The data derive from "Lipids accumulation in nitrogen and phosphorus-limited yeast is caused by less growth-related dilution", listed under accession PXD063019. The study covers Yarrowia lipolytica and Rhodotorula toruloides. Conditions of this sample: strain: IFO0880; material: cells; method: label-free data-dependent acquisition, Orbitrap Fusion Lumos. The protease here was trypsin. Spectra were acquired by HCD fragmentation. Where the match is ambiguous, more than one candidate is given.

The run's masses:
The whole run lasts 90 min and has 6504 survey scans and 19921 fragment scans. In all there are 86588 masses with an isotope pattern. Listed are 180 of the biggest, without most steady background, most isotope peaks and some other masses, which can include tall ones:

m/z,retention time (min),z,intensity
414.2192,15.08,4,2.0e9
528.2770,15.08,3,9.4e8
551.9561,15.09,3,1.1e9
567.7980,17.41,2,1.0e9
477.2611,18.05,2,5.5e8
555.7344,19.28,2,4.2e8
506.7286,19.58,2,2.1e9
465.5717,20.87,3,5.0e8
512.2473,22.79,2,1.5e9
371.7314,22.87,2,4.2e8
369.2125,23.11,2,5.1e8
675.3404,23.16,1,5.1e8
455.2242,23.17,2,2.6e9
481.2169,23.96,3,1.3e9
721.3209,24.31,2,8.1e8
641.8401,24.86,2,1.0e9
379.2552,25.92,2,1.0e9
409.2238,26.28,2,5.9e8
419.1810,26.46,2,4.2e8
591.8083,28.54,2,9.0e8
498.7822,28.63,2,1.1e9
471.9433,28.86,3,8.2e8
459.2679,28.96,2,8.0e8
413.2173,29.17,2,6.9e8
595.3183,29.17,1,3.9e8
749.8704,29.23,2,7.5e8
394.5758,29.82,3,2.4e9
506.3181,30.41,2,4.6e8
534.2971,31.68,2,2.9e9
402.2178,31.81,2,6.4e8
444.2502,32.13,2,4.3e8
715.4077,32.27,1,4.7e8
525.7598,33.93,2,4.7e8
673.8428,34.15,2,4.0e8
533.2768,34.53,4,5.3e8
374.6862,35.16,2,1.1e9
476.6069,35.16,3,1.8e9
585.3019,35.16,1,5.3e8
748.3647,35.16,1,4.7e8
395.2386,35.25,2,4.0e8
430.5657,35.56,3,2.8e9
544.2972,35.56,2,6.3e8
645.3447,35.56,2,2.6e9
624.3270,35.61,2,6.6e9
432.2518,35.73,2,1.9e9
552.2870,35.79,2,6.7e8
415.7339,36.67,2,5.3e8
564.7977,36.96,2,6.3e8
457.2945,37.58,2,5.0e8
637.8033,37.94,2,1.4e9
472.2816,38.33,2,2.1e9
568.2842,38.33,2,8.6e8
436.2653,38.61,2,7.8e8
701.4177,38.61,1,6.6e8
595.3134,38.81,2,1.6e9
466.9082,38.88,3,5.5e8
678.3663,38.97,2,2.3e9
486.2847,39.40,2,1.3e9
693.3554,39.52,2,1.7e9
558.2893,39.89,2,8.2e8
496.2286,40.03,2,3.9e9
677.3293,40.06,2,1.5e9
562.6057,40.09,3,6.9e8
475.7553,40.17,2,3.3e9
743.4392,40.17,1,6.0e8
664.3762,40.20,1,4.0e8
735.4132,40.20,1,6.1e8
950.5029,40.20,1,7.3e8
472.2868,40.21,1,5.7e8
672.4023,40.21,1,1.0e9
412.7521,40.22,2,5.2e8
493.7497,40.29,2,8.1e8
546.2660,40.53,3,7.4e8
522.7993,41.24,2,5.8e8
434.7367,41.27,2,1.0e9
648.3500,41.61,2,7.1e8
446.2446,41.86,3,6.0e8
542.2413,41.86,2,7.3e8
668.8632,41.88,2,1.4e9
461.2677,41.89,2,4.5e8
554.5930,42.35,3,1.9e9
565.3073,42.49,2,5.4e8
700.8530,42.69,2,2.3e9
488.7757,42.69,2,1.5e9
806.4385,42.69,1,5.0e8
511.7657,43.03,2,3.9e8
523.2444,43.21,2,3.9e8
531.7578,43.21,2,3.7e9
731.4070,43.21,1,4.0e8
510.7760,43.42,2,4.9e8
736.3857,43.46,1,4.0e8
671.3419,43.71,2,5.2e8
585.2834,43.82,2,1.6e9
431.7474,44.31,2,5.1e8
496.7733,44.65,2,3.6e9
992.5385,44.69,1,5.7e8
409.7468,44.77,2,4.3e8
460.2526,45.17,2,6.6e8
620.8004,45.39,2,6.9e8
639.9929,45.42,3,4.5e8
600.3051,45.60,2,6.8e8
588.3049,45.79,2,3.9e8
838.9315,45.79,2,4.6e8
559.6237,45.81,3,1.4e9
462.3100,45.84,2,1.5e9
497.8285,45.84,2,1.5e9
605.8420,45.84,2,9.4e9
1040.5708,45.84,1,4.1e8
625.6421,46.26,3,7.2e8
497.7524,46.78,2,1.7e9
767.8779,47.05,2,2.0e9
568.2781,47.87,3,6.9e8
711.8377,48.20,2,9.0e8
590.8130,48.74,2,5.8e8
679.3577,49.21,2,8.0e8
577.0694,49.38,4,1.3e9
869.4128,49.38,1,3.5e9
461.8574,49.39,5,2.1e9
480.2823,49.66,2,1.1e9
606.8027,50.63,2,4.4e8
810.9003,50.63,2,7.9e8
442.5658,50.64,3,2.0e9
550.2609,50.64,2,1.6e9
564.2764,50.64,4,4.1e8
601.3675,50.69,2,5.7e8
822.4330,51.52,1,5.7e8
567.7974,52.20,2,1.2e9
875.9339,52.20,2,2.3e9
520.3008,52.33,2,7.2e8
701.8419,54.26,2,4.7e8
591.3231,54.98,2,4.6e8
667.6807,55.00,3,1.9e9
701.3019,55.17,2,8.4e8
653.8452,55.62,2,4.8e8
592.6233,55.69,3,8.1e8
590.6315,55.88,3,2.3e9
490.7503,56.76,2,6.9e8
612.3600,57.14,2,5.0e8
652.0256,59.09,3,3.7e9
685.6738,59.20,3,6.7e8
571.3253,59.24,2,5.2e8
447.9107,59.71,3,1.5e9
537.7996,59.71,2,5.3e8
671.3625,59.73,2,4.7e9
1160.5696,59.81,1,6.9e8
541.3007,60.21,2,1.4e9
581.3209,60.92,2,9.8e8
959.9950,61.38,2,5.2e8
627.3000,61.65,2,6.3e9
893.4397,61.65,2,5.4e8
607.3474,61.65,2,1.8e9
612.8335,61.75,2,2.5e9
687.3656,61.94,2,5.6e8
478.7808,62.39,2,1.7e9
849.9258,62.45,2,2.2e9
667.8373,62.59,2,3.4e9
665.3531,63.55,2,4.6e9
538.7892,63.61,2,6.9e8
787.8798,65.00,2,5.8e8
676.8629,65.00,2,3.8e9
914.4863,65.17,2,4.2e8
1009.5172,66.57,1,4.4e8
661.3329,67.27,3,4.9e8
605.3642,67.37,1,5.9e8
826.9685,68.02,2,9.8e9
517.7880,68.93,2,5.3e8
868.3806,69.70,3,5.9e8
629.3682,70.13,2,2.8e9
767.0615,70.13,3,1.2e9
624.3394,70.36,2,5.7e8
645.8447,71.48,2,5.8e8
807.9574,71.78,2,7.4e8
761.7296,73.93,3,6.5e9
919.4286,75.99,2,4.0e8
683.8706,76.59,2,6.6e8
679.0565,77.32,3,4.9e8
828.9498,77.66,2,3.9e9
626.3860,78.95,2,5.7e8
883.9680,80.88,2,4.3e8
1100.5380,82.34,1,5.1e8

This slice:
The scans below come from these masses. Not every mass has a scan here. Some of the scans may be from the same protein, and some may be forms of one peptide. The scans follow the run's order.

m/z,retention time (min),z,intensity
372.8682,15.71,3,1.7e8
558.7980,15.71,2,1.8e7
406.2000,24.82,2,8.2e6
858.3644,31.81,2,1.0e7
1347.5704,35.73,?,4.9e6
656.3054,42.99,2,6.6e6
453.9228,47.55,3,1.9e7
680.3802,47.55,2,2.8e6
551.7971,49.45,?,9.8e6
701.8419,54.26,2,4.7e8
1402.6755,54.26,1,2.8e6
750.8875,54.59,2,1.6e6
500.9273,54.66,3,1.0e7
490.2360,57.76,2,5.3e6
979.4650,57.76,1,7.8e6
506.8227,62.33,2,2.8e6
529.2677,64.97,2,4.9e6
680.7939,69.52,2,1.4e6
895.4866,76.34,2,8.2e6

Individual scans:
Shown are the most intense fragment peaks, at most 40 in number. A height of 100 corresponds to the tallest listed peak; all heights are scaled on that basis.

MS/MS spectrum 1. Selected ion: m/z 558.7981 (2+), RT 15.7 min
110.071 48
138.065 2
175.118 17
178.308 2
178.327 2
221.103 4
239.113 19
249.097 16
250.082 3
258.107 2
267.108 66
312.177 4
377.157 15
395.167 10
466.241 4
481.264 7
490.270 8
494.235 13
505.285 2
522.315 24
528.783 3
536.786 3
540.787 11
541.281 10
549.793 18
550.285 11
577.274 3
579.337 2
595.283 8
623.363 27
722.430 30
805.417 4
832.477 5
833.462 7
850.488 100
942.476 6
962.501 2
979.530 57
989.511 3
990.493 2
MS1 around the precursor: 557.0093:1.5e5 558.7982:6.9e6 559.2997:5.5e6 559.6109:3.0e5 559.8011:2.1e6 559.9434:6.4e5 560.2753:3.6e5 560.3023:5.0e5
Peak assignments: 175.12 = y1 +R | 312.18 = y2 +H | 522.32 = y4 +PI | 623.36 = y5 +T | 722.43 = y6 +V | 850.49 = y7 +Q | 979.53 = y8 +E | 490.27 = y8^2+ | 267.11 = b2 +HE | 395.17 = b3 +Q | 494.24 = b4 +V | 595.28 = b5 +T | 805.42 = b7 +PI | 942.48 = b8 +H | 505.29 = y4-NH3 | 832.48 = y7-H2O | 833.46 = y7-NH3 | 962.50 = y8-NH3 | 481.26 = y8-H2O^2+ | 249.10 = b2-H2O | 377.16 = b3-H2O | 577.27 = b5-H2O | 239.11 = a2 | 466.24 = a4 | 549.79 = prec-H2O^2+ | 550.29 = prec-NH3^2+ | 258.11 = int(EQ) | 110.07 = immonium H
Interpretation: HEQVTPIHR
Confidence: 99%
Protein: threonine synthase (FGENESH: predicted gene_11.46, A0A0K3CJ45)

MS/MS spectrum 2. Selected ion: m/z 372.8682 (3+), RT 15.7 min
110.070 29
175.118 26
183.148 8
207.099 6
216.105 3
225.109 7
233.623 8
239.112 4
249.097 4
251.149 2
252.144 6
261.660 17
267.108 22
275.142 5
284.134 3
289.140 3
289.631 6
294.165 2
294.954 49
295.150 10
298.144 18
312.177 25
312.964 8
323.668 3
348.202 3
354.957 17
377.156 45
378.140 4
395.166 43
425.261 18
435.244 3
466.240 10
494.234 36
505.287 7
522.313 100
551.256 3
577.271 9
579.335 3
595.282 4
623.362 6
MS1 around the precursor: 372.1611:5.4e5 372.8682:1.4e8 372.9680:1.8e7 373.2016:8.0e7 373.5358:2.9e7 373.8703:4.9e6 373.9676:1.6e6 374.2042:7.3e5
Same neutral mass as scan 1, at another charge and at about the same time. The peaks in common include scan 1's b2, b3, b4, b5, y1, y2, y4 and y5.
Peak assignments: 175.12 = y1 +R | 312.18 = y2 +H | 425.26 = y3 +I | 522.31 = y4 +P | 261.66 = y4^2+ | 623.36 = y5 +T | 267.11 = b2 +HE | 395.17 = b3 +Q | 494.23 = b4 +V | 595.28 = b5 +T | 298.14 = b5^2+ | 294.17 = y2-H2O | 295.15 = y2-NH3 | 505.29 = y4-NH3 | 249.10 = b2-H2O | 377.16 = b3-H2O | 378.14 = b3-NH3 | 577.27 = b5-H2O | 289.14 = b5-H2O^2+ | 289.63 = b5-NH3^2+ | 239.11 = a2 | 466.24 = a4 | 251.15 = int(IH) | 348.20 = int(PIH) | 110.07 = immonium H
Interpretation: HEQVTPIHR
Confidence: 99%
Protein: threonine synthase (FGENESH: predicted gene_11.46, A0A0K3CJ45)

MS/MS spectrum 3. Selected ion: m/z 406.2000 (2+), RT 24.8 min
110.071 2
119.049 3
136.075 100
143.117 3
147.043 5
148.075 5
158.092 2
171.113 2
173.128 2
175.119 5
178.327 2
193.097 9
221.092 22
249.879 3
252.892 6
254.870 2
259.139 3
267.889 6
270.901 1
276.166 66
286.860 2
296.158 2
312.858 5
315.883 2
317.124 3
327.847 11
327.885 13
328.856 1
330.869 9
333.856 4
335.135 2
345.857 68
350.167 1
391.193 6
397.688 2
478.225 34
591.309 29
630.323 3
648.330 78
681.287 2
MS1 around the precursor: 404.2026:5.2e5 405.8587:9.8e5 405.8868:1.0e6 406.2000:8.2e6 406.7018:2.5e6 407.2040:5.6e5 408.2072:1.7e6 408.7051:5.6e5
Peak assignments: 175.12 = y1 +R | 276.17 = y2 +T | 391.19 = y3 +D | 478.23 = y4 +S | 591.31 = y5 +L | 296.16 = y5^2+ | 648.33 = y6 +G | 221.09 = b2 +YG | 158.09 = y1-NH3 | 259.14 = y2-NH3 | 630.32 = y6-H2O | 193.10 = a2 | 397.69 = prec-NH3^2+ | 143.12 = int(GL-CO) | 171.11 = int(GL) | 136.08 = immonium Y
Interpretation: YGLSDTR
Confidence: 99%
Protein: Nucleoside diphosphate kinase (AAT19DRAFT_8943, A0A2T0AIN0)

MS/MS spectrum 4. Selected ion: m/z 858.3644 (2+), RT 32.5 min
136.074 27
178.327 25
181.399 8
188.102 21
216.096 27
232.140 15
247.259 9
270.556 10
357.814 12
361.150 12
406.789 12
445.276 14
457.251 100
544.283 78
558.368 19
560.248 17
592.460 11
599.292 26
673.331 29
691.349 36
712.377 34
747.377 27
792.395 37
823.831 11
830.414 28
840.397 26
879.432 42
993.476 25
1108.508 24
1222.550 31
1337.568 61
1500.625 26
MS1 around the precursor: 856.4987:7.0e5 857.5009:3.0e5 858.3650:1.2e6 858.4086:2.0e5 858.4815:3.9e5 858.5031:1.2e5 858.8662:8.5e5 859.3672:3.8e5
Peak assignments: 232.14 = y2 +GR | 457.25 = y4 +PQ | 544.28 = y5 +S | 691.35 = y6 +F | 792.40 = y7 +T | 879.43 = y8 +S | 993.48 = y9 +N | 1108.51 = y10 +D | 1222.55 = y11 +N | 1337.57 = y12 +D | 1500.63 = y13 +Y | 216.10 = b2 +NT | 673.33 = y6-H2O | 361.15 = b3-H2O | 188.10 = a2 | 136.07 = immonium Y
Interpretation: NTYDNDNSTFSPQGR
Confidence: 99%
Protein: BY PROTMAP: gi|472586140|gb|EMS23668.1| 20S proteasome subunit alpha 6 [Rhodosporidium toruloides NP11] gi|647397774|emb|CDR41021.1| RHTO0S05e10924g1_1 [Rhodosporidium toruloides] (FGENESH: predicted gene_12.313, A0A0K3CNP1)

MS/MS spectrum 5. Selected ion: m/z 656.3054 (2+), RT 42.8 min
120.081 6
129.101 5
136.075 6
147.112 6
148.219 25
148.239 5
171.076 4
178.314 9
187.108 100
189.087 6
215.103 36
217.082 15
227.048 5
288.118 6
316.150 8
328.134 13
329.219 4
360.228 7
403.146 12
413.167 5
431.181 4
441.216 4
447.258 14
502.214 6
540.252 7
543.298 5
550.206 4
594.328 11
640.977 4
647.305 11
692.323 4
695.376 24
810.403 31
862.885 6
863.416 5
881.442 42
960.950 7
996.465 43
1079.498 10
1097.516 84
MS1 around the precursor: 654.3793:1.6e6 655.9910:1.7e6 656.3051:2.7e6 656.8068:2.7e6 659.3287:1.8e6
Peak assignments: 147.11 = y1 +K | 360.23 = y3 +NV | 447.26 = y4 +S | 594.33 = y5 +F | 695.38 = y6 +T | 810.40 = y7 +D | 881.44 = y8 +A | 441.22 = y8^2+ | 996.47 = y9 +D | 1097.52 = y10 +T | 215.10 = b2 +DV | 316.15 = b3 +T | 431.18 = b4 +D | 502.21 = b5 +A | 129.10 = y1-H2O | 863.42 = y8-H2O | 1079.50 = y10-H2O | 540.25 = y10-H2O^2+ | 413.17 = b4-H2O | 187.11 = a2 | 647.31 = prec-H2O^2+ | 189.09 = int(TD-CO) | 217.08 = int(TD) | 288.12 = int(TDA) | 403.15 = int(TDAD) | 120.08 = immonium F
Interpretation: DVTDADTFSNVK
Confidence: 99%
Protein: GTP-binding protein ypt1 (RHTO0S_18e02498g, A0A061BNB7)

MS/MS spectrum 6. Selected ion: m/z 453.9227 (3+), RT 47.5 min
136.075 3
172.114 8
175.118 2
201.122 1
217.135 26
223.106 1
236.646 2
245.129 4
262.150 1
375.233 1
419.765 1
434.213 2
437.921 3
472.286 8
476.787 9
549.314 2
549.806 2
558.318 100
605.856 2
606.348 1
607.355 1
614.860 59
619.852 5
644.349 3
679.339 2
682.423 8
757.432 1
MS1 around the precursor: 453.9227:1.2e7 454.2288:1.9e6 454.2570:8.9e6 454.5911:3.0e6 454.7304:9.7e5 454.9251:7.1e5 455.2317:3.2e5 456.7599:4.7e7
Peak assignments: 175.12 = y1 +R | 262.15 = y2 +S | 375.23 = y3 +I | 472.29 = y4 +P | 236.65 = y4^2+ | 682.42 = y6 +PL | 419.77 = y7^2+ +R | 476.79 = y8^2+ +N | 558.32 = y9^2+ +Y | 614.86 = y10^2+ +L | 245.13 = b2 +ML | 549.81 = b9^2+ | 549.31 = y9-H2O^2+ | 605.86 = y10-H2O^2+ | 606.35 = y10-NH3^2+ | 217.14 = a2 | 201.12 = int(IS) | 434.21 = int(YNR) | 136.08 = immonium Y
Interpretation: MLYNRPLPISR
Confidence: 99%
Protein: BY PROTMAP: gi|472586140|gb|EMS23668.1| 20S proteasome subunit alpha 6 [Rhodosporidium toruloides NP11] gi|647397774|emb|CDR41021.1| RHTO0S05e10924g1_1 [Rhodosporidium toruloides] (FGENESH: predicted gene_12.313, A0A0K3CNP1)

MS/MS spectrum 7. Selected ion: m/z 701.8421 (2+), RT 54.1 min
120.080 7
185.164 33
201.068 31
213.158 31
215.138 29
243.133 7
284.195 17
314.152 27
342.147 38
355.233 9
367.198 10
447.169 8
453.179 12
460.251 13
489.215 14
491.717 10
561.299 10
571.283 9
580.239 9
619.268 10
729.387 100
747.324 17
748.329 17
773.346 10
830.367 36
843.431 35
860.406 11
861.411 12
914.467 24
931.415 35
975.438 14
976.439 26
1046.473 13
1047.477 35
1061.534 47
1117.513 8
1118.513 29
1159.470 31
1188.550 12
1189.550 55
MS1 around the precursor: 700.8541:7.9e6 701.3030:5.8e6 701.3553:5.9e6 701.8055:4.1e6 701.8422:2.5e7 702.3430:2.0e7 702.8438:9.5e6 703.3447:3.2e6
Peak assignments: 460.25 = y4 | 561.30 = y5 +T | 729.39 = y7 +PA | 843.43 = y8 +N | 914.47 = y9 +A | 1061.53 = y10 +F | 342.15 = b2 +LC(nem) | 489.22 = b3 +F | 314.15 = a2 | 447.17 = int(C(nem)FA) | 120.08 = immonium F
Interpretation: LC(nem)FANPATGQQK
Confidence: 99%
Protein: 40S ribosomal protein S6 (RHTO0S_20e01816g, A0A061BFS2)
Probable co-eluting peptide: VLAAADIQADEER (2+, m/z 700.85): 213.16 = b2 | 284.20 = b3 | 355.23 = b4 | 619.27 = y5 | 747.32 = y6 | 860.41 = y7 | 975.44 = y8 | 1046.47 = y9 | 1117.51 = y10 | 1188.55 = y11

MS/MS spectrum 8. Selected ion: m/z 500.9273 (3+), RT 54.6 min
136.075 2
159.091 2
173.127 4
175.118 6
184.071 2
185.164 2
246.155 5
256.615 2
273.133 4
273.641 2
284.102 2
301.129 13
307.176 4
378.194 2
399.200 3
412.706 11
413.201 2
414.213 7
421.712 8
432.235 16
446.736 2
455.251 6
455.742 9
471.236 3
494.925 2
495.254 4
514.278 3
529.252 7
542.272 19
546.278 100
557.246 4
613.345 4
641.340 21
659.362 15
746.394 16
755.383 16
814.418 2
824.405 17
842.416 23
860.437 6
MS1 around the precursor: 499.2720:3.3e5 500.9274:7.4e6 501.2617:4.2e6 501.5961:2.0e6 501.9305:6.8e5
Peak assignments: 175.12 = y1 +R | 246.16 = y2 +A | 432.24 = y3 +W | 546.28 = y4 +N | 273.64 = y4^2+ | 659.36 = y5 +I | 746.39 = y6 +S | 860.44 = y7 +N | 301.13 = b2 +YH | 414.21 = b3 +L | 471.24 = b4 +G | 542.27 = b5 +A | 641.34 = b6 +V | 755.38 = b7 +N | 378.19 = b7^2+ | 842.42 = b8 +S | 421.71 = b8^2+ | 529.25 = y4-NH3 | 824.41 = b8-H2O | 412.71 = b8-H2O^2+ | 413.20 = b8-NH3^2+ | 273.13 = a2 | 514.28 = a5 | 613.35 = a6 | 814.42 = a8 | 494.93 = prec-H2O^3+ | 495.25 = prec-NH3^3+ | 136.08 = immonium Y | 159.09 = immonium W
Interpretation: YHLGAVNSINWAR
Confidence: 99%
Protein: threonine synthase (FGENESH: predicted gene_11.46, A0A0K3CJ45)

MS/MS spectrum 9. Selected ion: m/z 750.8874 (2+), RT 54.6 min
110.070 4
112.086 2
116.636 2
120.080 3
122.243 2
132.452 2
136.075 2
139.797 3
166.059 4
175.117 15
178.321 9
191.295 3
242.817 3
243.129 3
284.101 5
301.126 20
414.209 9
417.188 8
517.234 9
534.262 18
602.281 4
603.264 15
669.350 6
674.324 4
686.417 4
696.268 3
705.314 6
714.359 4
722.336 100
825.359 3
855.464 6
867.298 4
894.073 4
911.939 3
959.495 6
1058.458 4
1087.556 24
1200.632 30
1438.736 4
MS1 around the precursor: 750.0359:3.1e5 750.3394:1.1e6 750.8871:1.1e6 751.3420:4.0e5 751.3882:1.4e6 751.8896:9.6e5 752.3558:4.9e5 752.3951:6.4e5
Same neutral mass as scan 8, at another charge and at about the same time. Shared peaks include scan 8's b2, b3 and y1.
Peak assignments: 175.12 = y1 +R | 959.50 = y8 | 1087.56 = y10 +GA | 1200.63 = y11 +L | 669.35 = y12^2+ +H | 301.13 = b2 +YH | 414.21 = b3 +L | 110.07 = immonium H | 112.09 = immonium R-NH3 | 136.08 = immonium Y
Interpretation: YHLGAVNSINWAR
Confidence: 90%
Protein: threonine synthase (FGENESH: predicted gene_11.46, A0A0K3CJ45)

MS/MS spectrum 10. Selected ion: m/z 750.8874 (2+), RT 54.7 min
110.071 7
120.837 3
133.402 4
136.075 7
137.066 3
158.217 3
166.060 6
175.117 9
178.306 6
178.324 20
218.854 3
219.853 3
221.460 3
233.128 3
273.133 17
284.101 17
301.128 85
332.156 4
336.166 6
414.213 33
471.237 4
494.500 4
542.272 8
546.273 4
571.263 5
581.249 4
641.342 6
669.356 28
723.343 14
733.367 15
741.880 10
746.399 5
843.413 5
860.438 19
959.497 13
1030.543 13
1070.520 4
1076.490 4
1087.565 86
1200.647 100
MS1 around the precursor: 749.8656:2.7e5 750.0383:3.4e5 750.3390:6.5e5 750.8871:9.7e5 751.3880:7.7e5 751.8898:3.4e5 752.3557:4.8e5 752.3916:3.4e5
The same precursor as scan 9 and at about the same time. Recurring here: that scan's b2, b3, y1, y8, y10, y11 and y12^2+.
Peak assignments: 175.12 = y1 +R | 546.27 = y4 +NWA | 746.40 = y6 +SI | 860.44 = y7 +N | 959.50 = y8 +V | 1030.54 = y9 +A | 1087.57 = y10 +G | 1200.65 = y11 +L | 669.36 = y12^2+ +H | 301.13 = b2 +YH | 414.21 = b3 +L | 471.24 = b4 +G | 542.27 = b5 +A | 641.34 = b6 +V | 843.41 = y7-NH3 | 1070.52 = y10-NH3 | 273.13 = a2 | 741.88 = prec-H2O^2+ | 110.07 = immonium H | 136.08 = immonium Y
Interpretation: YHLGAVNSINWAR
Confidence: 99%
Protein: threonine synthase (FGENESH: predicted gene_11.46, A0A0K3CJ45)

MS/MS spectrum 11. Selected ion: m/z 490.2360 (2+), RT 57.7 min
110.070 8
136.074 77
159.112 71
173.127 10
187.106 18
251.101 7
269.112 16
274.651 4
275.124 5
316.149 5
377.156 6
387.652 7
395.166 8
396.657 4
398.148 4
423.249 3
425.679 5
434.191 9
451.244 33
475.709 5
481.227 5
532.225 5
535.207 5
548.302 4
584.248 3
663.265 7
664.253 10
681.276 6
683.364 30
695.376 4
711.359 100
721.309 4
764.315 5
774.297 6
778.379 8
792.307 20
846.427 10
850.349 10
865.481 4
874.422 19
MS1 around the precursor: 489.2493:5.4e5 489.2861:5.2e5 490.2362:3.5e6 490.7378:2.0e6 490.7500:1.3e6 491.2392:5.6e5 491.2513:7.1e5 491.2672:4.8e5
Peak assignments: 269.11 = y2 +YS | 451.24 = b3 +RFF | 548.30 = b4 +P | 274.65 = b4^2+ | 711.36 = b5 +Y | 874.42 = b6 +Y | 251.10 = y2-H2O | 423.25 = a3 | 683.36 = a5 | 846.43 = a6 | 481.23 = prec-H2O^2+ | 136.07 = immonium Y
Interpretation: RFFPYYS
Confidence: 85%
Protein: RHTO0S12e05578g1_1 (RHTO0S_12e05578g, A0A061B9C9)

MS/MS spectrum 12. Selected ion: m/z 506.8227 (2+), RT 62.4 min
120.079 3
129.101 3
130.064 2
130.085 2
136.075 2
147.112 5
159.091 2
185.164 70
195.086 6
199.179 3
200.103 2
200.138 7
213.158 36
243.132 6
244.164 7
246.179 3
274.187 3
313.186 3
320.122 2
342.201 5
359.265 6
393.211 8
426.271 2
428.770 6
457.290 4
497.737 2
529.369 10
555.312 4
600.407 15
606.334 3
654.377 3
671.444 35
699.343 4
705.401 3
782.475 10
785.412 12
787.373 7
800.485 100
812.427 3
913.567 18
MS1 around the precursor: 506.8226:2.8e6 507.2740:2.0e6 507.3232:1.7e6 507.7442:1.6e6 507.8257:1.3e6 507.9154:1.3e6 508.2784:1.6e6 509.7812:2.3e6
Peak assignments: 147.11 = y1 +K | 246.18 = y2 +V | 359.27 = y3 +L | 529.37 = y5 +GL | 600.41 = y6 +A | 671.44 = y7 +A | 800.49 = y8 +E | 913.57 = y9 +L | 457.29 = y9^2+ | 213.16 = b2 +VL | 342.20 = b3 +E | 654.38 = b7 | 129.10 = y1-H2O | 130.09 = y1-NH3 | 782.48 = y8-H2O | 185.16 = a2 | 200.10 = int(AAG) | 243.13 = int(LE) | 313.19 = int(AAGL)
Interpretation: VLEAAGLLVK
Confidence: 99%
Protein: Actin cytoskeleton-regulatory complex protein PAN1 (FGENESH: predicted gene_11.110, A0A0K3CLC6)

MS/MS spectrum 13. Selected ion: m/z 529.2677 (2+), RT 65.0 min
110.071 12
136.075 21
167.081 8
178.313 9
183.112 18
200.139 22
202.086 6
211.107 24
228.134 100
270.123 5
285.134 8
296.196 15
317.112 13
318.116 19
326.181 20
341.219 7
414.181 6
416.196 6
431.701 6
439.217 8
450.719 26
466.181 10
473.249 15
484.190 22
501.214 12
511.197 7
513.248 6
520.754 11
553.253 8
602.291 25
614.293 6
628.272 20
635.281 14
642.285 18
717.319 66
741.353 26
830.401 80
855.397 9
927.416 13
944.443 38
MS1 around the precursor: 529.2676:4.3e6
Peak assignments: 326.18 = y3 +HVA | 473.25 = y4 +F | 602.29 = y5 +E | 717.32 = y6 +D | 830.40 = y7 +I | 944.44 = y8 +N | 228.13 = b2 +LN | 341.22 = b3 +I | 927.42 = y8-NH3 | 211.11 = b2-NH3 | 439.22 = b4-NH3 | 200.14 = a2 | 520.75 = prec-NH3^2+ | 285.13 = int(FH) | 110.07 = immonium H
Interpretation: LNIDEFHVA
Confidence: 99%
Protein: Actin cytoskeleton-regulatory complex protein PAN1 (FGENESH: predicted gene_11.110, A0A0K3CLC6)

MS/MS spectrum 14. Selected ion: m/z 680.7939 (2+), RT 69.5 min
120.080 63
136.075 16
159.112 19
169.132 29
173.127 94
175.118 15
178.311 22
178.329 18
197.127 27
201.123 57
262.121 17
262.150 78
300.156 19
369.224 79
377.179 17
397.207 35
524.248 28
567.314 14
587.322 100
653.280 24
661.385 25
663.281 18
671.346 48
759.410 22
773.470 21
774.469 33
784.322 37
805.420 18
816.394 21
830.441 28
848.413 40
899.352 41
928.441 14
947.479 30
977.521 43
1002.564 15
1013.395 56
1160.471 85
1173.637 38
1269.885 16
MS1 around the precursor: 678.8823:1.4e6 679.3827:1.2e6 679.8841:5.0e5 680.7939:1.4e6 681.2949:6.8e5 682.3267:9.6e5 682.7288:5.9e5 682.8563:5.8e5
Peak assignments: 175.12 = y1 +R | 262.15 = y2 +S | 377.18 = y3 +N(deam) | 524.25 = y4 +F | 653.28 = y5 +E | 784.32 = y6 +M | 899.35 = y7 +D | 1013.40 = y8 +N | 1160.47 = y9 +F | 201.12 = b2 +SL | 173.13 = a2 | 120.08 = immonium F
Interpretation: SLFNDMEFN(deam)SR
Confidence: 99%
Protein: threonine synthase (FGENESH: predicted gene_11.46, A0A0K3CJ45)

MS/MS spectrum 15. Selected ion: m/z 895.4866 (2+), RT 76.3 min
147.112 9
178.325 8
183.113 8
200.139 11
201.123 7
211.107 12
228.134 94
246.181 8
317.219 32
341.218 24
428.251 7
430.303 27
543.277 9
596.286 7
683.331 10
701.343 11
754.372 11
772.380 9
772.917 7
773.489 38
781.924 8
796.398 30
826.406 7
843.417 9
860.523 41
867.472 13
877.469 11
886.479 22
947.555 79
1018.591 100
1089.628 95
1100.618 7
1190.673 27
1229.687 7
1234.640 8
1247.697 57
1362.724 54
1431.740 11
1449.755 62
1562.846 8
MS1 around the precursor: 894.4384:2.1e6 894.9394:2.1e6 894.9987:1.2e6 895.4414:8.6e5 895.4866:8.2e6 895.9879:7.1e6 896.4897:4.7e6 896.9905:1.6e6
Peak assignments: 147.11 = y1 +K | 246.18 = y2 +V | 317.22 = y3 +A | 430.30 = y4 +I | 773.49 = y7 +PFV | 860.52 = y8 +S | 947.56 = y9 +S | 1018.59 = y10 +A | 1089.63 = y11 +A | 1190.67 = y12 +T | 1247.70 = y13 +G | 1362.72 = y14 +D | 1449.76 = y15 +S | 1562.85 = y16 +L | 781.92 = y16^2+ | 228.13 = b2 +LN | 341.22 = b3 +L | 428.25 = b4 +S | 543.28 = b5 +D | 701.34 = b7 +GT | 772.38 = b8 +A | 843.42 = b9 +A | 1229.69 = y13-H2O | 1431.74 = y15-H2O | 772.92 = y16-H2O^2+ | 211.11 = b2-NH3 | 683.33 = b7-H2O | 754.37 = b8-H2O | 200.14 = a2 | 886.48 = prec-H2O^2+ | 183.11 = int(LS-H2O) | 201.12 = int(LS)
Interpretation: LNLSDGTAASSPFVIAVK
Confidence: 99%
Protein: BY PROTMAP: gi|472586065|gb|EMS23607.1| amino acid transmembrane transporter [Rhodosporidium toruloides NP11] gi|647395531|emb|CDR37014.1| RHTO0S02e09758g1_1 [Rhodosporidium toruloides] (FGENESH: predicted gene_1.163, A0A0K3C6N8)

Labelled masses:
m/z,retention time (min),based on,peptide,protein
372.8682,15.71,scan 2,HEQVTPIHR,threonine synthase (A0A0K3CJ45)
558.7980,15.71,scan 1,HEQVTPIHR,threonine synthase (A0A0K3CJ45)
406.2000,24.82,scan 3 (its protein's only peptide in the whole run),YGLSDTR,Nucleoside diphosphate kinase (A0A2T0AIN0) (rests on one peptide)
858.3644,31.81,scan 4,NTYDNDNSTFSPQGR,BY PROTMAP: gi|472586140|gb|EMS23668.1| 20S proteasome subunit alpha 6 [Rhodosporidium toruloides NP11] gi|647397774|emb|CDR41021.1| RHTO0S05e10924g1_1 [Rhodosporidium toruloides] (A0A0K3CNP1)
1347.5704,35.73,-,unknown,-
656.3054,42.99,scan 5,DVTDADTFSNVK,GTP-binding protein ypt1 (A0A061BNB7)
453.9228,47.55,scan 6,MLYNRPLPISR,BY PROTMAP: gi|472586140|gb|EMS23668.1| 20S proteasome subunit alpha 6 [Rhodosporidium toruloides NP11] gi|647397774|emb|CDR41021.1| RHTO0S05e10924g1_1 [Rhodosporidium toruloides] (A0A0K3CNP1)
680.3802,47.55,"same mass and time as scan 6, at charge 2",MLYNRPLPISR,BY PROTMAP: gi|472586140|gb|EMS23668.1| 20S proteasome subunit alpha 6 [Rhodosporidium toruloides NP11] gi|647397774|emb|CDR41021.1| RHTO0S05e10924g1_1 [Rhodosporidium toruloides] (A0A0K3CNP1)
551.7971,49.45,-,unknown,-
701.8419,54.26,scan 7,LC(nem)FANPATGQQK,40S ribosomal protein S6 (A0A061BFS2)
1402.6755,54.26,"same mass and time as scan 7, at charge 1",LC(nem)FANPATGQQK,40S ribosomal protein S6 (A0A061BFS2)
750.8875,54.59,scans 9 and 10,YHLGAVNSINWAR,threonine synthase (A0A0K3CJ45)
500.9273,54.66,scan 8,YHLGAVNSINWAR,threonine synthase (A0A0K3CJ45)
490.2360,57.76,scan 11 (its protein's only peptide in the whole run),RFFPYYS,RHTO0S12e05578g1_1 (A0A061B9C9) (rests on one peptide)
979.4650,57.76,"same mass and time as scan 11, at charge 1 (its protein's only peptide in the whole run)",RFFPYYS,RHTO0S12e05578g1_1 (A0A061B9C9) (rests on one peptide)
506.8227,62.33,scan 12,VLEAAGLLVK,Actin cytoskeleton-regulatory complex protein PAN1 (A0A0K3CLC6)
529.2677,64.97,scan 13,LNIDEFHVA,Actin cytoskeleton-regulatory complex protein PAN1 (A0A0K3CLC6)
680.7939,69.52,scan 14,SLFNDMEFN(deam)SR,threonine synthase (A0A0K3CJ45)
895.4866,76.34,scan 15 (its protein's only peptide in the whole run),LNLSDGTAASSPFVIAVK,BY PROTMAP: gi|472586065|gb|EMS23607.1| amino acid transmembrane transporter [Rhodosporidium toruloides NP11] gi|647395531|emb|CDR37014.1| RHTO0S02e09758g1_1 [Rhodosporidium toruloides] (A0A0K3C6N8) (rests on one peptide)

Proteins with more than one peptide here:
- Scans 1, 2, 8, 9, 10 and 14: 3 peptides of threonine synthase (FGENESH: predicted gene_11.46, A0A0K3CJ45). These scans cover residues 89-97 and 215-238 of its 642 residues.
- Scans 4 and 6: 2 peptides of BY PROTMAP: gi|472586140|gb|EMS23668.1| 20S proteasome subunit alpha 6 [Rhodosporidium toruloides NP11] gi|647397774|emb|CDR41021.1| RHTO0S05e10924g1_1 [Rhodosporidium toruloides] (FGENESH: predicted gene_12.313, A0A0K3CNP1). These scans cover residues 4-18 and 97-107 of its 312 residues.
- Scans 12 and 13: 2 peptides of Actin cytoskeleton-regulatory complex protein PAN1 (FGENESH: predicted gene_11.110, A0A0K3CLC6). These scans cover residues 249-257 and 1290-1299 of its 1801 residues.